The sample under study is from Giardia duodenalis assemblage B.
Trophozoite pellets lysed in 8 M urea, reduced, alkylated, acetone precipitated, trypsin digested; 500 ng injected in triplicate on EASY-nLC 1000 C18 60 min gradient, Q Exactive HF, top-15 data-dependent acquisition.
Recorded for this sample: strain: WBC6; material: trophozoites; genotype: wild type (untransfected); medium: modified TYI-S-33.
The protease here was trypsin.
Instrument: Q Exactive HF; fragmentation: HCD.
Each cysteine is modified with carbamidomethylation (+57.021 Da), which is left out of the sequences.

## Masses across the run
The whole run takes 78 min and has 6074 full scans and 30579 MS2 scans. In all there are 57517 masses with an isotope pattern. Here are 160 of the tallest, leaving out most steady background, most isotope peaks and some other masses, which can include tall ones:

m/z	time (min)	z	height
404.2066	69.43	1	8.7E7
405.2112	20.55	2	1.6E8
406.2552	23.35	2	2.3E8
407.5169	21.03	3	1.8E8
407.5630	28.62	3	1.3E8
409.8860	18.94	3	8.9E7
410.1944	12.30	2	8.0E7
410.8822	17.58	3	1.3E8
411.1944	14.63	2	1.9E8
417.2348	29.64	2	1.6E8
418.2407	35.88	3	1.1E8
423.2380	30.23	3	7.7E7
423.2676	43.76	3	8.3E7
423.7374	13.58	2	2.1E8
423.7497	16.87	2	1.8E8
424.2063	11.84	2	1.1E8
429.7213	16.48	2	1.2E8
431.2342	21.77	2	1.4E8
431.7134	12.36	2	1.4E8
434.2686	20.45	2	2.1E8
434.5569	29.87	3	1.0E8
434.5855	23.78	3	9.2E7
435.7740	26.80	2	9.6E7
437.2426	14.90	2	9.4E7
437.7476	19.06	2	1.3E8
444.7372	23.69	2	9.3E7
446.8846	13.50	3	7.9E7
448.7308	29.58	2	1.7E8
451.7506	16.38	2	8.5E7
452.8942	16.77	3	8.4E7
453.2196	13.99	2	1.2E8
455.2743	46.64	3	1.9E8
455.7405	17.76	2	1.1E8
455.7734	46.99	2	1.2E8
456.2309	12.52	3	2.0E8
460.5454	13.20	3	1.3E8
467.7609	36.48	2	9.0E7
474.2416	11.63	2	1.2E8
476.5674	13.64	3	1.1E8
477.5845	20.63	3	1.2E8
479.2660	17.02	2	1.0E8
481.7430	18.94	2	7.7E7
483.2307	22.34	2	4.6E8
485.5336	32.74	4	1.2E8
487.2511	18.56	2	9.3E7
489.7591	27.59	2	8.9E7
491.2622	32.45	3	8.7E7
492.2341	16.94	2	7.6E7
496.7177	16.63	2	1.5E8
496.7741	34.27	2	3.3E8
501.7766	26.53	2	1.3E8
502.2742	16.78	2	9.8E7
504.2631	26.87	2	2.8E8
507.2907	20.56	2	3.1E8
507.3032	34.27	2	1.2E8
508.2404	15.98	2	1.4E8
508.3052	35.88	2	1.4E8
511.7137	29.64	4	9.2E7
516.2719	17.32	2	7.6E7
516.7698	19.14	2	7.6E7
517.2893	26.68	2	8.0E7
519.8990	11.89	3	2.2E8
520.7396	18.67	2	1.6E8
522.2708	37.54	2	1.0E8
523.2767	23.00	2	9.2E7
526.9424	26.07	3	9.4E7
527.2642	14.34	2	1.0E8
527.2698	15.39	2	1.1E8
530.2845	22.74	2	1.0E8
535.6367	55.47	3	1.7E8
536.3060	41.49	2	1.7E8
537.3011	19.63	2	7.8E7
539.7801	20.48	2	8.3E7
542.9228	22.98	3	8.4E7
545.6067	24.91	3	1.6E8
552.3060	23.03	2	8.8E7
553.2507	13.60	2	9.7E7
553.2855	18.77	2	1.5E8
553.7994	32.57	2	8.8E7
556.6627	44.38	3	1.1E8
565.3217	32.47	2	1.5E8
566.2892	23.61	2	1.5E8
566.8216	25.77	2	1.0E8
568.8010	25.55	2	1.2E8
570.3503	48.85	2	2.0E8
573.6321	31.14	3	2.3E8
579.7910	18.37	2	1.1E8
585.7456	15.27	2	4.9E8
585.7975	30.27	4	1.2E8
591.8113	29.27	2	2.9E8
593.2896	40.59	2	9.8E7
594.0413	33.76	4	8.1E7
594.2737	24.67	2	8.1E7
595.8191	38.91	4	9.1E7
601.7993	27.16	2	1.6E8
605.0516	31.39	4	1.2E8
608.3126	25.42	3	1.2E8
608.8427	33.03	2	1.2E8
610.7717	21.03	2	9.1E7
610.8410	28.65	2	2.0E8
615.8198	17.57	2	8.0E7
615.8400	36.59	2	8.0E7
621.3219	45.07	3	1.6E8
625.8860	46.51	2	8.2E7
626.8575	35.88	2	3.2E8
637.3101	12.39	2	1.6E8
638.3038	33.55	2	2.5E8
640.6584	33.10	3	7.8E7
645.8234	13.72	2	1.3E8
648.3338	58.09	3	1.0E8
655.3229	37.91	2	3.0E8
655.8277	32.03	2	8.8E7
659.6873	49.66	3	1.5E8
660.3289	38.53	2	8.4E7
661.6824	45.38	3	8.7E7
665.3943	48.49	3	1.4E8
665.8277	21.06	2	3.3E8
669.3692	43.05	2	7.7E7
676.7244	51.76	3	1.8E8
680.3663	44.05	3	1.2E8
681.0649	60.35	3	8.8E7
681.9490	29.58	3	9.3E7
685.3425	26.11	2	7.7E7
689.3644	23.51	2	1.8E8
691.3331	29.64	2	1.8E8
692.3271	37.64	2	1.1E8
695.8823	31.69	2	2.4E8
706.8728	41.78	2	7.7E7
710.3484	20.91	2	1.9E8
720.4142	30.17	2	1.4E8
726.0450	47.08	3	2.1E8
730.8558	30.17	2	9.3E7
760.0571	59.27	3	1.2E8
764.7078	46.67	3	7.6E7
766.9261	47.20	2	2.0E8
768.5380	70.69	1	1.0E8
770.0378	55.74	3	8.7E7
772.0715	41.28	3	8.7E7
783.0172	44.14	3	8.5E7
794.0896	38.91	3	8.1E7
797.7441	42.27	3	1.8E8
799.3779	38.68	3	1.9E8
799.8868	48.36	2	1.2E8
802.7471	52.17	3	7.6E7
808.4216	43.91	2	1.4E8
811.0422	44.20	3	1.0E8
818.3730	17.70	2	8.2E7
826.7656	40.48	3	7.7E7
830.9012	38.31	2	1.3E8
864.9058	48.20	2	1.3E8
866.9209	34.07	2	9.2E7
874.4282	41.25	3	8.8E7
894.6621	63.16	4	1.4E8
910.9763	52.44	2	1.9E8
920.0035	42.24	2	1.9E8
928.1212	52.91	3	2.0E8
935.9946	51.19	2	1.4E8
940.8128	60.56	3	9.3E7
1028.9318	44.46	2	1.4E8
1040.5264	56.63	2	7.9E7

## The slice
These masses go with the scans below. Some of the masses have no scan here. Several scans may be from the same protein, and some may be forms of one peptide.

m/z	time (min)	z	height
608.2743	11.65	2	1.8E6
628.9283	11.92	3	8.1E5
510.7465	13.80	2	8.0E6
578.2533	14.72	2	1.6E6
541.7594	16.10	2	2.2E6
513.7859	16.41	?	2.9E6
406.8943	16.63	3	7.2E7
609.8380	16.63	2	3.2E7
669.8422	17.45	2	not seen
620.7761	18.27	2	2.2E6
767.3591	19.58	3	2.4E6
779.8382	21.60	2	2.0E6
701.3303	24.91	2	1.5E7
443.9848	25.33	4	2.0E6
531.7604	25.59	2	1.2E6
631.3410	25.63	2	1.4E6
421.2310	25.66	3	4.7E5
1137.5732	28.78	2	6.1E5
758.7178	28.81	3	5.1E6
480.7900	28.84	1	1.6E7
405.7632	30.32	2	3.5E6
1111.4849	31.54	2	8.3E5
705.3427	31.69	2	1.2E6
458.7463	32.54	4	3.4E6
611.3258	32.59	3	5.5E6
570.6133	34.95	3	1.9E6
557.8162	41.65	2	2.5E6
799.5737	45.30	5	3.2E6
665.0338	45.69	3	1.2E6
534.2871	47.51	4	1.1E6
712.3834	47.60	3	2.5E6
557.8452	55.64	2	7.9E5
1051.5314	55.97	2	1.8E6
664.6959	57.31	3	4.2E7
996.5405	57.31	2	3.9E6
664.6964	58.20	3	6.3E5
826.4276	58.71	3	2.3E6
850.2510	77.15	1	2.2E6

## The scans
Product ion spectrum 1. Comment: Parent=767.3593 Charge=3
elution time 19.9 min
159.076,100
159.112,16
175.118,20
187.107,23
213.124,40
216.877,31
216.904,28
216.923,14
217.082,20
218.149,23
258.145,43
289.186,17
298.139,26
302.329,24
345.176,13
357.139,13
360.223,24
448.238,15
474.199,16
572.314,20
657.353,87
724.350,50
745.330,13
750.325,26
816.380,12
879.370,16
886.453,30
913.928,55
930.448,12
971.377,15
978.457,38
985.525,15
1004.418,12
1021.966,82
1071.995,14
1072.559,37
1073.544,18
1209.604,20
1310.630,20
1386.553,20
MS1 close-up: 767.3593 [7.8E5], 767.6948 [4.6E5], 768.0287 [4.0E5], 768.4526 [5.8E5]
Candidates:
1) SAVSEGNDTETHSVTQPAEAAAK (prob. 0.99)
What each peak is:
* 218.15 = y2
* 289.19 = y3
* 360.22 = y4
* 657.35 = y7
* 886.45 = y9
* 985.53 = y10
* 1072.56 = y11
* 1209.60 = y12
* 913.93 = y18^2
* 978.46 = y19^2
* 1021.97 = y20^2
* 159.08 = b2
* 258.15 = b3
* 345.18 = b4
* 159.11 = internal VS-CO
* 187.11 = internal VS
* 217.08 = internal SE
* 298.14 = internal PAE

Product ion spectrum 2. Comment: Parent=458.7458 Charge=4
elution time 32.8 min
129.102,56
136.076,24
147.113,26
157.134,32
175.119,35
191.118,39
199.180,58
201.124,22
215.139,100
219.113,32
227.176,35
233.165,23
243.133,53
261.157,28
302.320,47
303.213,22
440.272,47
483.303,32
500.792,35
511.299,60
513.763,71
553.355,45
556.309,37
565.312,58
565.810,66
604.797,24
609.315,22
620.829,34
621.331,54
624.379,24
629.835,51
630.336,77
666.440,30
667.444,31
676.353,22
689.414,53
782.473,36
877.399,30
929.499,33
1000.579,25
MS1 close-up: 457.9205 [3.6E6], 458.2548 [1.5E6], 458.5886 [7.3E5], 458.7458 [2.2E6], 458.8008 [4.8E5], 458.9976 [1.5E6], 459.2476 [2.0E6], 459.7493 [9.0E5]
Candidates:
1) GRPTVIFALDTERDNK (prob. 0.90)
What each peak is:
* 147.11 = y1
* 261.16 = y2
* 877.40 = y7
* 604.80 = y10^2
* 511.30 = b5
* 624.38 = b6
* 129.10 = y1-H2O
* 483.30 = a5

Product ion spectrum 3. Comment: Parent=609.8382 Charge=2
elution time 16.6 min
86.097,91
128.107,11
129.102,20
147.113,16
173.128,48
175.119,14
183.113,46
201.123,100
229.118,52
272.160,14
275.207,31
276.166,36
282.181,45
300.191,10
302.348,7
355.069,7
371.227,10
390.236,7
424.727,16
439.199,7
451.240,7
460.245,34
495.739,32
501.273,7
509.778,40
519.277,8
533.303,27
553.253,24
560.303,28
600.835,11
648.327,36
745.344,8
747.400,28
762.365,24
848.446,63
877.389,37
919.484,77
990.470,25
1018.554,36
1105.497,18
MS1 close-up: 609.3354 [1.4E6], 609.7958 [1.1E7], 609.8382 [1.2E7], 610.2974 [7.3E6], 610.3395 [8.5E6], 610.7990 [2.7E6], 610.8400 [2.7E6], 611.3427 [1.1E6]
Candidates:
1) VTVATVDKETR (prob. 0.99)
What each peak is:
* 175.12 = y1
* 276.17 = y2
* 533.30 = y4
* 648.33 = y5
* 747.40 = y6
* 848.45 = y7
* 424.73 = y7^2
* 919.48 = y8
* 460.25 = y8^2
* 1018.55 = y9
* 509.78 = y9^2
* 560.30 = y10^2
* 201.12 = b2
* 300.19 = b3
* 371.23 = b4
* 451.24 = y8-H2O^2
* 183.11 = b2-H2O
* 282.18 = b3-H2O
* 173.13 = a2
* 600.84 = prec-H2O^2
* 272.16 = internal TVA
Probably co-isolated: LDLDNEEDKK, 2+, precursor 609.80. Ions: y1 147.11, b2 229.12, y2 275.21, y3 390.24, y4 519.28, y6 762.37, y7 877.39, y8 990.47, y9 1105.50

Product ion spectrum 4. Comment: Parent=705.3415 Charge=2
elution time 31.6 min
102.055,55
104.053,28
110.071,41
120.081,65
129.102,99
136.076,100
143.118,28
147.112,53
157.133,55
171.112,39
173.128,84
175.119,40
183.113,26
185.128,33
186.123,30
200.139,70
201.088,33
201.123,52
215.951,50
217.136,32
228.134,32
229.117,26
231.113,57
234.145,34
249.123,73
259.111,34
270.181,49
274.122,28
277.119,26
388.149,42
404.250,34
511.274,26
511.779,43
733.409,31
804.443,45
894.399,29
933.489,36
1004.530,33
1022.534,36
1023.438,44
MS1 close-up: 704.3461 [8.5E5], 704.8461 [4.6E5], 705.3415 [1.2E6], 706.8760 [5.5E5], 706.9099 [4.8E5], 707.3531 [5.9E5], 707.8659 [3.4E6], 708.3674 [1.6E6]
Candidates:
1) EFEAEASELAVSK (prob. 0.99)
From: Radial spokehead-like protein (QR46_1113, A0A132NYY2)
What each peak is:
* 147.11 = y1
* 234.15 = y2
* 404.25 = y4
* 733.41 = y7
* 804.44 = y8
* 933.49 = y9
* 1004.53 = y10
* 277.12 = b2
* 129.10 = y1-H2O
* 259.11 = b2-H2O
* 388.15 = b3-H2O
* 102.06 = a1
* 249.12 = a2
* 120.08 = imm(F)

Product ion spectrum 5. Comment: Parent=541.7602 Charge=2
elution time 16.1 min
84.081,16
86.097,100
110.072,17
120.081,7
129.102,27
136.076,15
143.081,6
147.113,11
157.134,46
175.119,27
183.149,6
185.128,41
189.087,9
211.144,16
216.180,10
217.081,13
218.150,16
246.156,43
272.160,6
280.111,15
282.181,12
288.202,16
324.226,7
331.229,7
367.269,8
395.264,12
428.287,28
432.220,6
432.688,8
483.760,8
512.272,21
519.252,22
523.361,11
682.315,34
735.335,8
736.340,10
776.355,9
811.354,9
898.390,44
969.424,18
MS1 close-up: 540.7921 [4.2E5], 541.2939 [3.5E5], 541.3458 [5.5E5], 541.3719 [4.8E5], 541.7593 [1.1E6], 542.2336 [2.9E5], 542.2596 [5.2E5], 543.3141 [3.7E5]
Candidates:
1) IASEYSADAR (prob. 0.99)
What each peak is:
* 175.12 = y1
* 246.16 = y2
* 432.22 = y4
* 519.25 = y5
* 682.32 = y6
* 811.35 = y7
* 898.39 = y8
* 969.42 = y9
* 185.13 = b2
* 272.16 = b3
* 157.13 = a2
* 189.09 = internal SE-CO
* 217.08 = internal SE
* 86.10 = imm(L/I)
* 136.08 = imm(Y)

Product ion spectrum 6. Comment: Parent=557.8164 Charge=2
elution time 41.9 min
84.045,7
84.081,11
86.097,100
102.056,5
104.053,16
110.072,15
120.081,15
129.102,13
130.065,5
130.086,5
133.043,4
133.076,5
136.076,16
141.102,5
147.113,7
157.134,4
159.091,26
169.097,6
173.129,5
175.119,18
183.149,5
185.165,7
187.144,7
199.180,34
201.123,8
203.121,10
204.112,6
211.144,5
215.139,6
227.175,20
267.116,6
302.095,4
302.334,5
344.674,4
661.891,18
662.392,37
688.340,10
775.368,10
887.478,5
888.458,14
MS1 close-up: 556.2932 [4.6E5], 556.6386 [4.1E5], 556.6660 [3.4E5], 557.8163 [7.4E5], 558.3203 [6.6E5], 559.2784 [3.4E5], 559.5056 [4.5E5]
Candidates:
1) ILLSPTEWR (prob. 0.50)
2) LLLSPTEWR (prob. 0.50)
Leucine and isoleucine cannot be told apart here.
From: Radial spokehead-like protein (QR46_1113, A0A132NYY2)
What each peak is, taking the likeliest candidate:
* 175.12 = y1
* 688.34 = y5
* 344.67 = y5^2
* 775.37 = y6
* 888.46 = y7
* 227.18 = b2
* 199.18 = a2
* 173.13 = internal LS-CO
* 201.12 = internal LS
* 84.05 = imm(E-H2O)
* 86.10 = imm(L/I)
* 102.06 = imm(E)
* 159.09 = imm(W)

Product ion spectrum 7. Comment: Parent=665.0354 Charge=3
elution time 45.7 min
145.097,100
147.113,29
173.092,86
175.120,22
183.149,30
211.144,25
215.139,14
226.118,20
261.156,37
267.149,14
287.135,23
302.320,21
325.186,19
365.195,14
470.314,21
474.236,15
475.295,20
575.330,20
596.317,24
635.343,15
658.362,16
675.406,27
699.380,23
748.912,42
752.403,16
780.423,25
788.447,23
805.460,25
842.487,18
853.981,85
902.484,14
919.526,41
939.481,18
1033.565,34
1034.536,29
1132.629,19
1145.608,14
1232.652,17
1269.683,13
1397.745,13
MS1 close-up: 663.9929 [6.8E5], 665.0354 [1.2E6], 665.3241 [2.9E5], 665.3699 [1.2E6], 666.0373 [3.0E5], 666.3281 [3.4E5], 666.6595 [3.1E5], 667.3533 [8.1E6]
Candidates:
1) TANPLVGAHVNPFSITLNK (prob. 0.99)
What each peak is:
* 147.11 = y1
* 261.16 = y2
* 675.41 = y6
* 919.53 = y8
* 1033.57 = y9
* 1132.63 = y10
* 1269.68 = y11
* 635.34 = y11^2
* 1397.75 = y13
* 699.38 = y13^2
* 748.91 = y14^2
* 805.46 = y15^2
* 853.98 = y16^2
* 173.09 = b2
* 287.14 = b3
* 145.10 = a2
* 183.15 = internal PL-CO
* 211.14 = internal PL
* 215.14 = internal IT
* 325.19 = internal NPL
* 365.20 = internal VGAH
* 575.33 = internal PLVGAH

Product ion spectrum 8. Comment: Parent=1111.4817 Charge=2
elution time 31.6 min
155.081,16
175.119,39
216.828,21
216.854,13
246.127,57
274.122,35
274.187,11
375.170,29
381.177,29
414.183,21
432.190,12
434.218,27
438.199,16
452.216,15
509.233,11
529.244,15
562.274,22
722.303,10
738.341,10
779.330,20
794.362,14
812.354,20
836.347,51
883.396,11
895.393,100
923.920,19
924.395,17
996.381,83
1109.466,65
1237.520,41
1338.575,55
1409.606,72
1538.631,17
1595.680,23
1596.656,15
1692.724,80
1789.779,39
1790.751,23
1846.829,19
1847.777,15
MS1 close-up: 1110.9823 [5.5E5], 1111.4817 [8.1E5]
Candidates: no reliable match

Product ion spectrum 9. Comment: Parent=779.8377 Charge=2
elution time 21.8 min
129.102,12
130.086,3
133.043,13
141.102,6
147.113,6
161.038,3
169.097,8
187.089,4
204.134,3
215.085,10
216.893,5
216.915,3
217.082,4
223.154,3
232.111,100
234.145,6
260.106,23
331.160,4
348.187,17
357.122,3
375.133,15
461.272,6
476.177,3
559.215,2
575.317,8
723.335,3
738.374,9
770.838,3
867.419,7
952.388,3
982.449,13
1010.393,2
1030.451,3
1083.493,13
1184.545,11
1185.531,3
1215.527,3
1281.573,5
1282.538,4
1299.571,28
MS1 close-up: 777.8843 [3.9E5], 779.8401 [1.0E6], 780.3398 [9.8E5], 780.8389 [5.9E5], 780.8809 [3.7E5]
Candidates:
1) CVDTTDEYNINSK (prob. 0.99)
What each peak is:
* 147.11 = y1
* 234.15 = y2
* 348.19 = y3
* 461.27 = y4
* 575.32 = y5
* 738.37 = y6
* 867.42 = y7
* 982.45 = y8
* 1083.49 = y9
* 1184.55 = y10
* 1299.57 = y11
* 260.11 = b2
* 375.13 = b3
* 476.18 = b4
* 129.10 = y1-H2O
* 130.09 = y1-NH3
* 331.16 = y3-NH3
* 1282.54 = y11-NH3
* 357.12 = b3-H2O
* 559.22 = b5-H2O
* 133.04 = a1
* 232.11 = a2
* 770.84 = prec-H2O^2
* 217.08 = internal DT

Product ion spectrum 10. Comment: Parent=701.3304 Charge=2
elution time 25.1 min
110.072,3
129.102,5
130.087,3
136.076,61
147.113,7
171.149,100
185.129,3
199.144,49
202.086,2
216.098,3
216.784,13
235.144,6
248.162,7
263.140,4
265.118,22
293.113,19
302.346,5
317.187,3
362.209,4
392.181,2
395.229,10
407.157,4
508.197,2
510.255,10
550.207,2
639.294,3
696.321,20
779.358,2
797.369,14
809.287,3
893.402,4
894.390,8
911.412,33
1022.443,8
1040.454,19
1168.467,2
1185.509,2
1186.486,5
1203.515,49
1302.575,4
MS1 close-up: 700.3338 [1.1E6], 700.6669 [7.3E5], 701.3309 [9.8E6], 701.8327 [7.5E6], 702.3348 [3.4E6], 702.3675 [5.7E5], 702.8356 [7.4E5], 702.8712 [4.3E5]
Candidates:
1) VVYENTGEDFTK (prob. 0.99)
What each peak is:
* 147.11 = y1
* 248.16 = y2
* 395.23 = y3
* 510.26 = y4
* 639.29 = y5
* 696.32 = y6
* 797.37 = y7
* 911.41 = y8
* 1040.45 = y9
* 1203.52 = y10
* 1302.58 = y11
* 199.14 = b2
* 362.21 = b3
* 129.10 = y1-H2O
* 130.09 = y1-NH3
* 779.36 = y7-H2O
* 893.40 = y8-H2O
* 894.39 = y8-NH3
* 1022.44 = y9-H2O
* 1185.51 = y10-H2O
* 1186.49 = y10-NH3
* 171.15 = a2
* 216.10 = internal NT
* 235.14 = internal VY-CO
* 263.14 = internal VY
* 265.12 = internal YE-CO
* 293.11 = internal YE
* 392.18 = internal VYE
* 407.16 = internal YEN
* 136.08 = imm(Y)

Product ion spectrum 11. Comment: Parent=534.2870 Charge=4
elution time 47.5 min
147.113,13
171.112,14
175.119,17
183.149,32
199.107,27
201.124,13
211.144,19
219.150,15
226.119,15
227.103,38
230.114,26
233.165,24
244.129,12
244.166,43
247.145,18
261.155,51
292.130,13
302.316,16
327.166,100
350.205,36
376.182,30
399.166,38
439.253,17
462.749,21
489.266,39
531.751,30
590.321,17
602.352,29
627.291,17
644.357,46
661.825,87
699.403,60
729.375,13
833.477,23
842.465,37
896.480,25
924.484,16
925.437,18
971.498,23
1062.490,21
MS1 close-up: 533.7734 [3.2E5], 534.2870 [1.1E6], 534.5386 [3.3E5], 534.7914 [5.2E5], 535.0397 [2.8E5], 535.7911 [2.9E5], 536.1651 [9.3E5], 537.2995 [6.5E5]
Candidates:
1) IFHRPICPWDLPLLDNK (prob. 0.99)
From: Radial spokehead-like protein (QR46_1113, A0A132NYY2)
What each peak is:
* 147.11 = y1
* 376.18 = y3
* 489.27 = y4
* 602.35 = y5
* 699.40 = y6
* 350.21 = y6^2
* 261.16 = b2
* 924.48 = b7
* 462.75 = b7^2
* 661.83 = b10^2
* 244.13 = y2-NH3
* 233.17 = a2
* 399.17 = internal PWD
* 439.25 = internal DLPL

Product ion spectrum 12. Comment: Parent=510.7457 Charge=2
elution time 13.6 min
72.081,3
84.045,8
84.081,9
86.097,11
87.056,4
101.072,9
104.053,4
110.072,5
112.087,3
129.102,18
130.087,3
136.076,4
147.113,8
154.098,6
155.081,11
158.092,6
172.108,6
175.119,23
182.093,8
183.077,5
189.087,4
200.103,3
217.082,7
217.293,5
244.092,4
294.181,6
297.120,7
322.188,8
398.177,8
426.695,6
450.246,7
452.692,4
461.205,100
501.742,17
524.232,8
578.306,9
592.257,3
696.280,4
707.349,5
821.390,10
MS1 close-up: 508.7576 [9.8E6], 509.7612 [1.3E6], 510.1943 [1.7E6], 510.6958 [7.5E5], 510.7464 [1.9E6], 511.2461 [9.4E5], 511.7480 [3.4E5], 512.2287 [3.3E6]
Candidates:
1) QANEQQFR (prob. 0.99)
What each peak is:
* 175.12 = y1
* 322.19 = y2
* 450.25 = y3
* 578.31 = y4
* 707.35 = y5
* 821.39 = y6
* 200.10 = b2
* 158.09 = y1-NH3
* 182.09 = b2-H2O
* 183.08 = b2-NH3
* 297.12 = b3-NH3
* 101.07 = a1
* 172.11 = a2
* 501.74 = prec-H2O^2
* 84.05 = imm(E-H2O)
* 87.06 = imm(N)
* 112.09 = imm(R-NH3)

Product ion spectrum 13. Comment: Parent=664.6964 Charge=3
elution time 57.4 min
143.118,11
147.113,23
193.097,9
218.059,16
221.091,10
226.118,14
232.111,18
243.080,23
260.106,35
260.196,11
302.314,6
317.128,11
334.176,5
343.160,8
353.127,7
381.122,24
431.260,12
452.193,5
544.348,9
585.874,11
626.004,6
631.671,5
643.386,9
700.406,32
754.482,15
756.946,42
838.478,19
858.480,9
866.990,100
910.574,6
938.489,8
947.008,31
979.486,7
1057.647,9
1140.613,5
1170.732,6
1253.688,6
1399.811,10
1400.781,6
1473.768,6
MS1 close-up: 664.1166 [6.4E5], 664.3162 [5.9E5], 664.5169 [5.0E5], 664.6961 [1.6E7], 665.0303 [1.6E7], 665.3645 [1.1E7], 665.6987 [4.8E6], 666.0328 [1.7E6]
Candidates:
1) VCGYLNDLFRPILGNLK (prob. 0.99)
What each peak is:
* 147.11 = y1
* 260.20 = y2
* 431.26 = y4
* 544.35 = y5
* 754.48 = y7
* 910.57 = y8
* 1057.65 = y9
* 1170.73 = y10
* 585.87 = y10^2
* 643.39 = y11^2
* 1399.81 = y12
* 700.41 = y12^2
* 756.95 = y13^2
* 838.48 = y14^2
* 866.99 = y15^2
* 947.01 = y16^2
* 631.67 = y16^3
* 260.11 = b2
* 317.13 = b3
* 858.48 = y15-NH3^2
* 938.49 = y16-NH3^2
* 232.11 = a2
* 193.10 = internal GY-CO
* 218.06 = internal CG
* 221.09 = internal GY
* 334.18 = internal GYL
* 343.16 = internal LND
* 381.12 = internal CGY

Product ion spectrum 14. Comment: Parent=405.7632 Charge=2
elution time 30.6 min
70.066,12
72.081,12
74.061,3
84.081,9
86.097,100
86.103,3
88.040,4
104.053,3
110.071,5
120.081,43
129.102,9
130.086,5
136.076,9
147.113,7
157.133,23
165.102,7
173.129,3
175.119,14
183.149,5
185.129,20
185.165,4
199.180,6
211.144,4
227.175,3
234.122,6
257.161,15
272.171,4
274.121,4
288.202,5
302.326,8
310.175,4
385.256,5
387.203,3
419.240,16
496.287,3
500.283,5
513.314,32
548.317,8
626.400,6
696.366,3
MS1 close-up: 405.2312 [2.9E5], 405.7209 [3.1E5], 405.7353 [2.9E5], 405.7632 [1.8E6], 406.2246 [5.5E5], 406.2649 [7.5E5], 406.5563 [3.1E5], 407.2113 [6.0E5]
Candidates:
1) ALLPIQR (prob. 0.90)
From: Ankyrin repeat protein (QR46_0106, A0A132P0C7)
What each peak is:
* 175.12 = y1
* 513.31 = y4
* 257.16 = y4^2
* 626.40 = y5
* 185.13 = b2
* 496.29 = y4-NH3
* 157.13 = a2
* 183.15 = internal LP-CO
* 199.18 = internal LL-CO
* 211.14 = internal LP
* 227.18 = internal LL
* 70.07 = imm(P)
* 86.10 = imm(L/I)

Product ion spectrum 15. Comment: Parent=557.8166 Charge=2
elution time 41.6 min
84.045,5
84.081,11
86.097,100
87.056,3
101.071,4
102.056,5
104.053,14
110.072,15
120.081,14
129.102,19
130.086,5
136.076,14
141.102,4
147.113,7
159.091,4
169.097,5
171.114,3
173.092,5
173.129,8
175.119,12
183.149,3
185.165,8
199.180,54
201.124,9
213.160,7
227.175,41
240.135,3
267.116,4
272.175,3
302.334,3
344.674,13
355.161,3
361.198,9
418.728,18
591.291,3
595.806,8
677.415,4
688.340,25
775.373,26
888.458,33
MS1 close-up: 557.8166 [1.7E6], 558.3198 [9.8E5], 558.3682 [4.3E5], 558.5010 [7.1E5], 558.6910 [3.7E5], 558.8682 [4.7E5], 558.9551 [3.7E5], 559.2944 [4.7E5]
Candidates:
1) ILLSPTEWR (prob. 0.50)
2) LLLSPTEWR (prob. 0.50)
Leucine and isoleucine cannot be told apart here.
From: Radial spokehead-like protein (QR46_1113, A0A132NYY2)
What each peak is, taking the likeliest candidate:
* 175.12 = y1
* 361.20 = y2
* 591.29 = y4
* 688.34 = y5
* 344.67 = y5^2
* 775.37 = y6
* 888.46 = y7
* 227.18 = b2
* 199.18 = a2
* 173.13 = internal LS-CO
* 201.12 = internal LS
* 84.05 = imm(E-H2O)
* 86.10 = imm(L/I)
* 102.06 = imm(E)
* 159.09 = imm(W)

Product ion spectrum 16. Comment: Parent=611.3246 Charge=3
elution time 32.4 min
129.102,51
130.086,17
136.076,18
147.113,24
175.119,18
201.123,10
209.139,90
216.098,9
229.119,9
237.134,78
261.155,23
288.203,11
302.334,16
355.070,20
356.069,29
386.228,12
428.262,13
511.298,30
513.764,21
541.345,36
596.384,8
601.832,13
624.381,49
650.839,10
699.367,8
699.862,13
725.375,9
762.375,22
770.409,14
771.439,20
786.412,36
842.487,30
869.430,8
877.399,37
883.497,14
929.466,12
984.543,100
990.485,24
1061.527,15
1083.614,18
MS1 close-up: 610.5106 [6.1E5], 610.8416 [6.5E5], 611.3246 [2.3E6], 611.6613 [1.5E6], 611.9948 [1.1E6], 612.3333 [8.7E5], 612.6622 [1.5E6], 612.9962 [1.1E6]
The same neutral mass as scan 2, in a different charge state and at about the same time. Shared peaks include that scan's b5, b6, y1, y2 and y7.
Candidates:
1) GRPTVIFALDTERDNK (prob. 0.99)
What each peak is:
* 147.11 = y1
* 261.16 = y2
* 762.38 = y6
* 877.40 = y7
* 990.49 = y8
* 1061.53 = y9
* 511.30 = b5
* 624.38 = b6
* 386.23 = b7^2
* 842.49 = b8
* 786.41 = b14^2
* 129.10 = y1-H2O
* 130.09 = y1-NH3
* 596.38 = a6
Probably co-isolated: HVTINDLPVGR, 2+, precursor 610.84. Ions: y1 175.12, b2 237.13, y4 428.26, y5 541.35, y8 883.50, y9 984.54, y10 1083.61

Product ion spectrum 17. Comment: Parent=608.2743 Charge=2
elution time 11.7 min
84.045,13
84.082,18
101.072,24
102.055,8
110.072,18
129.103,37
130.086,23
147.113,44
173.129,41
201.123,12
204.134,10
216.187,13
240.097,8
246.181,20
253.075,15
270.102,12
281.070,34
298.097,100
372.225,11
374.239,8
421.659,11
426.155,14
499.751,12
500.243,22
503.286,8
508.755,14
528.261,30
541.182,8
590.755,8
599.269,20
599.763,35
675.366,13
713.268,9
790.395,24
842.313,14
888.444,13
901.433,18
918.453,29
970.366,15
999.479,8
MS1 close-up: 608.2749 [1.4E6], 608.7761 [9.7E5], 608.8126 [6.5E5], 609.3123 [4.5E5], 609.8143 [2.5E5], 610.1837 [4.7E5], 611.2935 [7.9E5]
Candidates:
1) CHQDTAEQVK (prob. 0.99)
What each peak is:
* 147.11 = y1
* 246.18 = y2
* 374.24 = y3
* 503.29 = y4
* 675.37 = y6
* 790.40 = y7
* 918.45 = y8
* 528.26 = y9^2
* 298.10 = b2
* 426.16 = b3
* 541.18 = b4
* 713.27 = b6
* 842.31 = b7
* 421.66 = b7^2
* 970.37 = b8
* 129.10 = y1-H2O
* 130.09 = y1-NH3
* 901.43 = y8-NH3
* 270.10 = a2
* 599.27 = prec-H2O^2
* 599.76 = prec-NH3^2
* 84.05 = imm(E-H2O)
* 84.08 = imm(K-NH3)
* 101.07 = imm(Q)
* 102.06 = imm(E)
* 110.07 = imm(H)

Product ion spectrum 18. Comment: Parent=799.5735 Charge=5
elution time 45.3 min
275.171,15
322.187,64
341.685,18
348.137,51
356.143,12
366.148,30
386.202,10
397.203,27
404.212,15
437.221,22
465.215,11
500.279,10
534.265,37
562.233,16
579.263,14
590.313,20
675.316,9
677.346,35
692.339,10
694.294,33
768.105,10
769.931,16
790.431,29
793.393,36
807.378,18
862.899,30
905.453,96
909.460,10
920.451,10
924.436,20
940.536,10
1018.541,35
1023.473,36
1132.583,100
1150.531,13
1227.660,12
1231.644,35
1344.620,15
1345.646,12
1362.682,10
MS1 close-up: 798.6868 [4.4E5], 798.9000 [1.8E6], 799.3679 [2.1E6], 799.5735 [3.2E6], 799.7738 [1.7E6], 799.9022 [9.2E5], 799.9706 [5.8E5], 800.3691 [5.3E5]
Candidates:
1) TLAHQNQMPEEPIHWDKPDPSDKFDDLLCPDFR picked at isotope +2 (prob. 0.90)
What each peak is:
* 322.19 = y2
* 534.27 = y4
* 694.29 = y5
* 807.38 = y6
* 920.45 = y7
* 862.90 = y14^2
* 1023.47 = y25^3
* 793.39 = b7
* 397.20 = b7^2
* 924.44 = b8
* 1150.53 = b10
* 356.14 = internal PEE

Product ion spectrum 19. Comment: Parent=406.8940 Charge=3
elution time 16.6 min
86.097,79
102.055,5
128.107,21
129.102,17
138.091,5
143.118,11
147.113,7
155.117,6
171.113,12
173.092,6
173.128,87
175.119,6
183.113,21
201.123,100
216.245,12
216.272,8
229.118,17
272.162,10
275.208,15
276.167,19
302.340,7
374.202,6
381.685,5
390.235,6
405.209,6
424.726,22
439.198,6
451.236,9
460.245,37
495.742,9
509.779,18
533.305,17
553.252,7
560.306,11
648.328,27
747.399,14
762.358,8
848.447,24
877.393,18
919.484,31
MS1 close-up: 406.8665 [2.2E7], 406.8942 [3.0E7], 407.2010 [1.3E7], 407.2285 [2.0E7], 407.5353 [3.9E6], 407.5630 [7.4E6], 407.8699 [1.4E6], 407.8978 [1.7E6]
The same neutral mass as scan 3, at another charge and at about the same time. Recurring here: that scan's y5, y6, y7, y7^2, y8, y8^2, y9^2 and y10^2.
Candidates:
1) VTVATVDKETR (prob. 0.99)
What each peak is:
* 175.12 = y1
* 276.17 = y2
* 405.21 = y3
* 533.31 = y4
* 648.33 = y5
* 747.40 = y6
* 374.20 = y6^2
* 848.45 = y7
* 424.73 = y7^2
* 919.48 = y8
* 460.25 = y8^2
* 509.78 = y9^2
* 560.31 = y10^2
* 201.12 = b2
* 451.24 = y8-H2O^2
* 183.11 = b2-H2O
* 173.13 = a2
* 143.12 = internal VA-CO
* 171.11 = internal VA
* 173.09 = internal AT
* 272.16 = internal TVA
* 102.06 = imm(E)

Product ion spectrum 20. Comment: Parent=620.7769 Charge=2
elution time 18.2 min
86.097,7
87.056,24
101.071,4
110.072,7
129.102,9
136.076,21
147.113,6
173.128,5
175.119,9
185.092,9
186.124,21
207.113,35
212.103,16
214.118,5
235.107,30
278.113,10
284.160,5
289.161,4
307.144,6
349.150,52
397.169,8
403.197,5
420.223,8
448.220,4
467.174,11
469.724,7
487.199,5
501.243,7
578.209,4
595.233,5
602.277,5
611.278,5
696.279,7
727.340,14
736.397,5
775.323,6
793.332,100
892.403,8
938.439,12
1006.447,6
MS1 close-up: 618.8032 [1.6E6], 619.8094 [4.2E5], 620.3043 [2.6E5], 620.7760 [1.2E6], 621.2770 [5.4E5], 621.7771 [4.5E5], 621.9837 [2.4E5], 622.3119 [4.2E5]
Candidates:
1) AYNVPTQCCK (prob. 0.99)
What each peak is:
* 147.11 = y1
* 307.14 = y2
* 467.17 = y3
* 595.23 = y4
* 696.28 = y5
* 793.33 = y6
* 397.17 = y6^2
* 892.40 = y7
* 1006.45 = y8
* 235.11 = b2
* 349.15 = b3
* 448.22 = b4
* 129.10 = y1-H2O
* 578.21 = y4-NH3
* 775.32 = y6-H2O
* 207.11 = a2
* 420.22 = a4
* 186.12 = internal NV-CO
* 214.12 = internal NV
* 278.11 = internal YN
* 487.20 = internal PTQC
* 87.06 = imm(N)
* 101.07 = imm(Q)
* 136.08 = imm(Y)

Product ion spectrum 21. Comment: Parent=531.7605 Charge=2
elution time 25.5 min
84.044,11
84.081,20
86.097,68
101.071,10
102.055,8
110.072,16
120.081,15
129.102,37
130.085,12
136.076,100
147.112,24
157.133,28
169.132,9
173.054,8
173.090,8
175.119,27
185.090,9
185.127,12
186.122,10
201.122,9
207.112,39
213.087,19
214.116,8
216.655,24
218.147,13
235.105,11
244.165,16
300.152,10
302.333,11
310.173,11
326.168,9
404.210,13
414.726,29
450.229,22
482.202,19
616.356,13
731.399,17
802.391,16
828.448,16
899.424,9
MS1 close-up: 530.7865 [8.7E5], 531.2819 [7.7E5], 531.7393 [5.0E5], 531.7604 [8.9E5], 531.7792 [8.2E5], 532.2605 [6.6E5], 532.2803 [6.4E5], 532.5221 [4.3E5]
Candidates:
1) YPTEYVYK (prob. 0.99)
What each peak is:
* 147.11 = y1
* 310.17 = y2
* 802.39 = y6
* 450.23 = y7^2
* 129.10 = y1-H2O
* 130.09 = y1-NH3
* 84.04 = imm(E-H2O)
* 84.08 = imm(K-NH3)
* 102.06 = imm(E)
* 136.08 = imm(Y)

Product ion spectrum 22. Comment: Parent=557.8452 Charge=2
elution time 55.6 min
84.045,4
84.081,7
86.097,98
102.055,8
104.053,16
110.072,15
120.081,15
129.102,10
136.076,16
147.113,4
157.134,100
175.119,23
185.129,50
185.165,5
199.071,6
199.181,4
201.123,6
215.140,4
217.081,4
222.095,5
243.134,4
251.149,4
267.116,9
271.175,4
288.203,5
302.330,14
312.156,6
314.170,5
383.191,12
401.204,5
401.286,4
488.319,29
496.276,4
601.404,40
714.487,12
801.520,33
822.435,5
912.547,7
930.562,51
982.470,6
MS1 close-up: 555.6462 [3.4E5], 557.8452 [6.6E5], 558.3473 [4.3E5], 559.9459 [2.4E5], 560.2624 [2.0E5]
Candidates:
1) AIESILSLLR (prob. 0.99)
What each peak is:
* 175.12 = y1
* 288.20 = y2
* 401.29 = y3
* 488.32 = y4
* 601.40 = y5
* 714.49 = y6
* 801.52 = y7
* 930.56 = y8
* 185.13 = b2
* 314.17 = b3
* 401.20 = b4
* 271.18 = y2-NH3
* 912.55 = y8-H2O
* 383.19 = b4-H2O
* 496.28 = b5-H2O
* 157.13 = a2
* 199.07 = internal ES-H2O
* 201.12 = internal SI
* 215.14 = internal IE-CO
* 217.08 = internal ES
* 243.13 = internal IE
* 84.05 = imm(E-H2O)
* 86.10 = imm(L/I)
* 102.06 = imm(E)

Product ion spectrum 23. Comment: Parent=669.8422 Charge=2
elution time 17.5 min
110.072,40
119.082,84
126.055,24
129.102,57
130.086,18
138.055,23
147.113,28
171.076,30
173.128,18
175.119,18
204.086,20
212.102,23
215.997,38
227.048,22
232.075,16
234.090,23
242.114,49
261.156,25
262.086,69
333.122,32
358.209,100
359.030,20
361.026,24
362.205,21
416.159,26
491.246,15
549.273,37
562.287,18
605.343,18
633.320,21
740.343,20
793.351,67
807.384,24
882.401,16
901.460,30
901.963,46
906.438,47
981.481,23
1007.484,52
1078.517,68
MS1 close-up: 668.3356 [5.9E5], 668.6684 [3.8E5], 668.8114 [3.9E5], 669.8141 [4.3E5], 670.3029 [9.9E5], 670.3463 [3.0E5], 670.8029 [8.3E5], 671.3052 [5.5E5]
Candidates:
1) IQHECTIVPNK (prob. 0.99)
From: Radial spokehead-like protein (QR46_1113, A0A132NYY2)
What each peak is:
* 147.11 = y1
* 261.16 = y2
* 358.21 = y3
* 549.27 = y9^2
* 981.48 = b8
* 491.25 = b8^2
* 129.10 = y1-H2O
* 130.09 = y1-NH3
* 110.07 = imm(H)
Probably co-isolated: TCATICAAETNK, 2+, precursor 670.30. Ions: b2 262.09, b3 333.12, y3 362.21, y5 562.29, y6 633.32, y7 793.35, y8 906.44, y9 1007.48, y10 1078.52

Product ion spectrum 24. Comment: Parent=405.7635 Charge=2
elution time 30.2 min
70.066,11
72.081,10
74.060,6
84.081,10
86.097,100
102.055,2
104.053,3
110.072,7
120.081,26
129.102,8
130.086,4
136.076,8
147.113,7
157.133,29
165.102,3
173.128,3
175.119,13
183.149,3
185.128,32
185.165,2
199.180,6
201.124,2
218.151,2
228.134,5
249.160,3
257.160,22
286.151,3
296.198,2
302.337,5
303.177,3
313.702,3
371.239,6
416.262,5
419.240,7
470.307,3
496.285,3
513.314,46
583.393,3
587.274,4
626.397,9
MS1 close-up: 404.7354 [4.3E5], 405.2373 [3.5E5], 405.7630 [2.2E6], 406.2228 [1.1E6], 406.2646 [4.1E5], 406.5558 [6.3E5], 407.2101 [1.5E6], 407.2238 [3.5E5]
Same precursor as scan 14 and at about the same time. Shared peaks include that scan's b2, y1, y4, y4^2 and y5.
Candidates:
1) ALLPIQR (prob. 0.98)
From: Ankyrin repeat protein (QR46_0106, A0A132P0C7)
What each peak is:
* 175.12 = y1
* 303.18 = y2
* 416.26 = y3
* 513.31 = y4
* 257.16 = y4^2
* 626.40 = y5
* 313.70 = y5^2
* 185.13 = b2
* 286.15 = y2-NH3
* 496.29 = y4-NH3
* 157.13 = a2
* 70.07 = imm(P)
* 86.10 = imm(L/I)

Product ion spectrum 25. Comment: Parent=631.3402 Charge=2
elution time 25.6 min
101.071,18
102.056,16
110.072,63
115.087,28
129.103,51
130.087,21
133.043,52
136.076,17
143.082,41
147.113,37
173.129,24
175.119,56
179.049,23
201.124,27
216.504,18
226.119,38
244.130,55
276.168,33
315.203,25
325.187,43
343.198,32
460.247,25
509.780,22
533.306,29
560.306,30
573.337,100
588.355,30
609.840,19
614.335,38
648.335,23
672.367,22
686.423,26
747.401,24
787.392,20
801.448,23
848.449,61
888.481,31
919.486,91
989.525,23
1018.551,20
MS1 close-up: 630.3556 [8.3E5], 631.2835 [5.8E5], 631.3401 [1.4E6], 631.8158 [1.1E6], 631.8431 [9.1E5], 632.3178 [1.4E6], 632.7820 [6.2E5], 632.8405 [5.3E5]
Compared with scan 3, the neutral mass is about 43.00 Da heavier. Recurring here: that scan's y5, y6, y7, y8, y8^2, y9, y9^2 and y10^2. Shifted by that mass: that scan's b2 to 244.13, b3 to 343.20.
Candidates:
1) [Carbamyl]-VTVATVDKETR (prob. 0.85)
2) none of these (prob. 0.15)
What each peak is:
* 175.12 = y1
* 276.17 = y2
* 533.31 = y4
* 648.34 = y5
* 747.40 = y6
* 848.45 = y7
* 919.49 = y8
* 460.25 = y8^2
* 1018.55 = y9
* 509.78 = y9^2
* 560.31 = y10^2
* 143.08 = b1
* 244.13 = b2
* 343.20 = b3
* 226.12 = b2-H2O
* 325.19 = b3-H2O
* 115.09 = a1
* 315.20 = a3
* 173.13 = internal TV-CO
* 201.12 = internal TV
* 102.06 = imm(E)

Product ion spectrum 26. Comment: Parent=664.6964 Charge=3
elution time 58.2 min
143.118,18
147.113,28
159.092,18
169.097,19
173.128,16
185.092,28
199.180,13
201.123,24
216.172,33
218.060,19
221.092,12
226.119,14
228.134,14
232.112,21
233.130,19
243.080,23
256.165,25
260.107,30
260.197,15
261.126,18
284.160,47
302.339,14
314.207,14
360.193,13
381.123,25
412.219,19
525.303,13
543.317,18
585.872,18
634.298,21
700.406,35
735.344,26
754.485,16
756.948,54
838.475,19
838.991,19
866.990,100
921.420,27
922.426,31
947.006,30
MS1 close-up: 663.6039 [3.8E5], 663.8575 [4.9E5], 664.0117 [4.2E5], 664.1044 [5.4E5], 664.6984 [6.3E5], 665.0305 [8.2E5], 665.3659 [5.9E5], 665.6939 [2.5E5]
The same precursor as scan 13. Recurring here: that scan's y2, y7, y10^2, y12^2, y13^2, y14^2, y15^2 and y16^2.
Candidates:
1) VCGYLNDLFRPILGNLK (prob. 0.99)
What each peak is:
* 147.11 = y1
* 260.20 = y2
* 754.49 = y7
* 585.87 = y10^2
* 700.41 = y12^2
* 756.95 = y13^2
* 838.48 = y14^2
* 866.99 = y15^2
* 947.01 = y16^2
* 260.11 = b2
* 232.11 = a2
* 381.12 = internal CGY

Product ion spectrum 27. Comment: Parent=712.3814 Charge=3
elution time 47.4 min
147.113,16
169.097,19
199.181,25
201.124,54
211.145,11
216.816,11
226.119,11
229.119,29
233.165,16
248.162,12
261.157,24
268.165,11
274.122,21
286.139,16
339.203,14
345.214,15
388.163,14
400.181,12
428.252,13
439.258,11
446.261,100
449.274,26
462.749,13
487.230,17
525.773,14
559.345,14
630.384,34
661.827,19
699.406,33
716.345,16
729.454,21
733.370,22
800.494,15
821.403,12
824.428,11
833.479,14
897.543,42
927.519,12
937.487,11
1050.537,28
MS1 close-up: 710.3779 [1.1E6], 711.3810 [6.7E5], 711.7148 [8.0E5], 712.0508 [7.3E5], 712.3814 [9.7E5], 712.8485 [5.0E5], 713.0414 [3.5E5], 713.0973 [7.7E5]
Candidates:
1) IFHRPICPWDLPLLDNK picked at isotope +1 (prob. 0.90)
From: Radial spokehead-like protein (QR46_1113, A0A132NYY2)
What each peak is:
* 147.11 = y1
* 699.41 = y6
* 927.52 = y8
* 261.16 = b2
* 462.75 = b7^2
* 661.83 = b10^2
* 937.49 = b15^2
* 733.37 = y12-H2O^2
* 233.17 = a2
* 439.26 = internal DLPL

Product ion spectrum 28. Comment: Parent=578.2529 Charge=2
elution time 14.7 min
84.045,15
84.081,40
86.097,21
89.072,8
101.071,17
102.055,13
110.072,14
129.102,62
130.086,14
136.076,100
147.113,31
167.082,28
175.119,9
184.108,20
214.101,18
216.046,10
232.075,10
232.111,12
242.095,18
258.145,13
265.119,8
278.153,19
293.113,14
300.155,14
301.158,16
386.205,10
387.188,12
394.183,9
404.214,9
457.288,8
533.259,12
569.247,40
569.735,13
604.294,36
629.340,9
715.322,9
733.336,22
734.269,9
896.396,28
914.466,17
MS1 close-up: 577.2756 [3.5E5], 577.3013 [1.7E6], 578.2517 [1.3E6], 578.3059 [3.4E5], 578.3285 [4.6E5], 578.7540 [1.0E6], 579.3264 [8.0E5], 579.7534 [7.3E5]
Candidates:
1) QMYEAEQEK (prob. 0.99)
From: Radial spokehead-like protein (QR46_1113, A0A132NYY2)
What each peak is:
* 147.11 = y1
* 404.21 = y3
* 533.26 = y4
* 604.29 = y5
* 733.34 = y6
* 896.40 = y7
* 129.10 = y1-H2O
* 130.09 = y1-NH3
* 258.15 = y2-H2O
* 386.21 = y3-H2O
* 387.19 = y3-NH3
* 715.32 = y6-H2O
* 242.10 = b2-H2O
* 101.07 = a1
* 232.11 = a2
* 569.25 = prec-H2O^2
* 569.74 = prec-NH3^2
* 265.12 = internal YE-CO
* 293.11 = internal YE
* 84.05 = imm(E-H2O)
* 84.08 = imm(K-NH3)
* 102.06 = imm(E)
* 136.08 = imm(Y)

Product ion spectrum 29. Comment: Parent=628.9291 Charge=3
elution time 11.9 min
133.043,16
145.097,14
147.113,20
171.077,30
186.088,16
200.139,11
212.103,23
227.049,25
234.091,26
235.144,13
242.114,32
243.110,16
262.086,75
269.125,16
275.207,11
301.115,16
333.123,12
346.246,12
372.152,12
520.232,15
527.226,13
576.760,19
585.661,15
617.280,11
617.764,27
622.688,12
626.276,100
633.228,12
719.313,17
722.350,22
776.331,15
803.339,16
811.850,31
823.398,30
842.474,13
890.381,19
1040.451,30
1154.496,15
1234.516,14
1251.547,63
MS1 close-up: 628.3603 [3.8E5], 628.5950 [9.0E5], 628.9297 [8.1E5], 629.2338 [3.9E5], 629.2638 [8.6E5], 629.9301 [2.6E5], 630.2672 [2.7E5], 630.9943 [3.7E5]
Candidates:
1) TCANGEPNGCTSCEAKK picked at isotope +1 (prob. 0.99)
What each peak is:
* 147.11 = y1
* 275.21 = y2
* 346.25 = y3
* 722.35 = y6
* 823.40 = y7
* 1040.45 = y9
* 1154.50 = y10
* 1251.55 = y11
* 626.28 = y11^2
* 719.31 = y13^2
* 776.33 = y14^2
* 811.85 = y15^2
* 262.09 = b2
* 333.12 = b3
* 633.23 = b6
* 1234.52 = y11-NH3
* 617.76 = y11-NH3^2
* 803.34 = y15-NH3^2
* 234.09 = a2
* 186.09 = internal AN
* 200.14 = internal AK
* 212.10 = internal PN
* 243.11 = internal ANG
* 269.13 = internal PNG
* 301.12 = internal NGE
* 372.15 = internal ANGE
* 133.04 = imm(C(cam))

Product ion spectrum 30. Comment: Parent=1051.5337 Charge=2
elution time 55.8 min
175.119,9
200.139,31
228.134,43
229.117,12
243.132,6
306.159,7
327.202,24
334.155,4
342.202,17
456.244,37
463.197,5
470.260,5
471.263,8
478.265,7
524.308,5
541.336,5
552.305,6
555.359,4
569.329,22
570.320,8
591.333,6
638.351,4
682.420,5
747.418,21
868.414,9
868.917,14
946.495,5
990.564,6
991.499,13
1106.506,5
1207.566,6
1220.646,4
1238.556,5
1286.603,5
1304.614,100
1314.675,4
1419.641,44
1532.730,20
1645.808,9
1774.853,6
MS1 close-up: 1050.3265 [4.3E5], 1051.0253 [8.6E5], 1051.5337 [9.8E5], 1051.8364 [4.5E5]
Candidates:
1) NIVELLDPTDEDGVTALMR picked at isotope +1 (prob. 0.98)
From: Ankyrin repeat protein (QR46_0106, A0A132P0C7)
What each peak is:
* 175.12 = y1
* 306.16 = y2
* 591.33 = y5
* 747.42 = y7
* 1106.51 = y10
* 1207.57 = y11
* 1304.61 = y12
* 1419.64 = y13
* 1532.73 = y14
* 1645.81 = y15
* 1774.85 = y16
* 228.13 = b2
* 327.20 = b3
* 456.24 = b4
* 569.33 = b5
* 682.42 = b6
* 1286.60 = y12-H2O
* 552.31 = b5-NH3
* 200.14 = a2
* 541.34 = a5
* 229.12 = internal VE
* 243.13 = internal EL
* 342.20 = internal IVE

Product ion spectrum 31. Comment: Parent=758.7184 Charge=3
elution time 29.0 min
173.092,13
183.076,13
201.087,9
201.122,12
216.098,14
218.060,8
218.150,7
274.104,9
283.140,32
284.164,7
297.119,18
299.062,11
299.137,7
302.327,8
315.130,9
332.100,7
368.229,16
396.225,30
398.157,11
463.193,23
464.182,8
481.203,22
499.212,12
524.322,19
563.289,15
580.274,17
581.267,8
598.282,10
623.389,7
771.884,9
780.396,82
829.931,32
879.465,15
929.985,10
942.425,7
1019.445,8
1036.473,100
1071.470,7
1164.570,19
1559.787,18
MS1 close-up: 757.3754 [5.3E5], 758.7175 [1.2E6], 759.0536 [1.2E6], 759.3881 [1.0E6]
Candidates:
1) EANTTVVPANLKPNTSMSSNAK (prob. 0.90)
What each peak is:
* 218.15 = y2
* 1036.47 = y10
* 1164.57 = y11
* 1559.79 = y15
* 780.40 = y15^2
* 829.93 = y16^2
* 879.47 = y17^2
* 929.99 = y18^2
* 201.09 = b2
* 315.13 = b3
* 201.12 = y2-NH3
* 1019.45 = y10-NH3
* 771.88 = y15-NH3^2
* 183.08 = b2-H2O
* 297.12 = b3-H2O
* 499.21 = b5-H2O
* 598.28 = b6-H2O
* 173.09 = a2
* 216.10 = internal NT
* 283.14 = internal PAN
* 396.23 = internal PANL
* 524.32 = internal PANLK

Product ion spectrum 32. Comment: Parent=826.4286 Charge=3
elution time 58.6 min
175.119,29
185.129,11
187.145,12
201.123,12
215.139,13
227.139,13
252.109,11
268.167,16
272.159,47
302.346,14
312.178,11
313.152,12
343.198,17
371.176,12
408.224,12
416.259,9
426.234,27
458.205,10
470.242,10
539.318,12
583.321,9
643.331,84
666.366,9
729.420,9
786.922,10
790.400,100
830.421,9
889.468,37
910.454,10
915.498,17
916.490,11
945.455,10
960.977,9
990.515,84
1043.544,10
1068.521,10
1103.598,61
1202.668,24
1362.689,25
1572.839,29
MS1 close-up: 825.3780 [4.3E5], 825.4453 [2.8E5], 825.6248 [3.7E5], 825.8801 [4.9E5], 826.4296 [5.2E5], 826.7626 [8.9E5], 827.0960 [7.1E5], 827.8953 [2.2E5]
Candidates:
1) SAIATLTCSPLCVLTVFPYAHR (prob. 0.98)
What each peak is:
* 175.12 = y1
* 312.18 = y2
* 643.33 = y5
* 790.40 = y6
* 889.47 = y7
* 990.52 = y8
* 1103.60 = y9
* 1202.67 = y10
* 1362.69 = y11
* 1572.84 = y13
* 786.92 = y13^2
* 910.45 = y15^2
* 960.98 = y16^2
* 272.16 = b3
* 343.20 = b4
* 426.23 = b5-H2O
* 539.32 = b6-H2O
* 185.13 = internal AI
* 187.15 = internal TL-CO
* 201.12 = internal TV
* 215.14 = internal TL
* 371.18 = internal PLC
* 458.21 = internal CSPL
* 470.24 = internal PLCV

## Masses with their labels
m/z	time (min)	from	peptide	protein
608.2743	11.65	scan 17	CHQDTAEQVK	-
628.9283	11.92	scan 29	TCANGEPNGCTSCEAKK picked at isotope +1	-
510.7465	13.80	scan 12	QANEQQFR	-
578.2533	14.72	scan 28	QMYEAEQEK	Radial spokehead-like protein (A0A132NYY2)
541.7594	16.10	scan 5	IASEYSADAR	-
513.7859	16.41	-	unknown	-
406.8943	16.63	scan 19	VTVATVDKETR	-
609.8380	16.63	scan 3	VTVATVDKETR	-
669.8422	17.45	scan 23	IQHECTIVPNK	Radial spokehead-like protein (A0A132NYY2)
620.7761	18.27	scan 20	AYNVPTQCCK	-
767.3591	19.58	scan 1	SAVSEGNDTETHSVTQPAEAAAK	-
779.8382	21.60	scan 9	CVDTTDEYNINSK	-
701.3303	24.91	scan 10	VVYENTGEDFTK	-
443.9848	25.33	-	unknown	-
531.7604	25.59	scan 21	YPTEYVYK	-
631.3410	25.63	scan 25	[Carbamyl]-VTVATVDKETR	-
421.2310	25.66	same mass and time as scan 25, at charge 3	[Carbamyl]-VTVATVDKETR	-
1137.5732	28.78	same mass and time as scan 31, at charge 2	EANTTVVPANLKPNTSMSSNAK	-
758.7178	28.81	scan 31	EANTTVVPANLKPNTSMSSNAK	-
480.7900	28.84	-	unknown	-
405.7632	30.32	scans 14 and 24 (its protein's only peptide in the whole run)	ALLPIQR	Ankyrin repeat protein (A0A132P0C7) (rests on one peptide)
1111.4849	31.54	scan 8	unknown	-
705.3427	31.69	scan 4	EFEAEASELAVSK	Radial spokehead-like protein (A0A132NYY2)
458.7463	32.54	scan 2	GRPTVIFALDTERDNK	-
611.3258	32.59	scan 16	GRPTVIFALDTERDNK	-
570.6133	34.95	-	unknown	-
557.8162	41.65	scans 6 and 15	ILLSPTEWR (I or L uncertain)	Radial spokehead-like protein (A0A132NYY2)
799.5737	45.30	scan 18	TLAHQNQMPEEPIHWDKPDPSDKFDDLLCPDFR picked at isotope +2	-
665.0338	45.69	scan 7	TANPLVGAHVNPFSITLNK	-
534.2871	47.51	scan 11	IFHRPICPWDLPLLDNK	Radial spokehead-like protein (A0A132NYY2)
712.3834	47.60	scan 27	IFHRPICPWDLPLLDNK picked at isotope +1	Radial spokehead-like protein (A0A132NYY2)
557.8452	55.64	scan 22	AIESILSLLR	-
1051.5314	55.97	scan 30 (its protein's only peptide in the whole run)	NIVELLDPTDEDGVTALMR picked at isotope +1	Ankyrin repeat protein (A0A132P0C7) (rests on one peptide)
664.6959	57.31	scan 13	VCGYLNDLFRPILGNLK	-
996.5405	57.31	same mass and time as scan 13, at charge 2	VCGYLNDLFRPILGNLK	-
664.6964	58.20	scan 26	VCGYLNDLFRPILGNLK	-
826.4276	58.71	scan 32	SAIATLTCSPLCVLTVFPYAHR	-
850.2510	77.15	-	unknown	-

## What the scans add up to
- Scans 4, 6, 11, 15, 23, 27 and 28: 5 peptides of Radial spokehead-like protein (QR46_1113, A0A132NYY2). These scans cover residues 42-54, 421-431, 515-523, 661-677 and 808-816 of its 840 residues.
- Scans 14, 24 and 30: 2 peptides of Ankyrin repeat protein (QR46_0106, A0A132P0C7). These scans cover residues 163-181 and 193-199 of its 436 residues.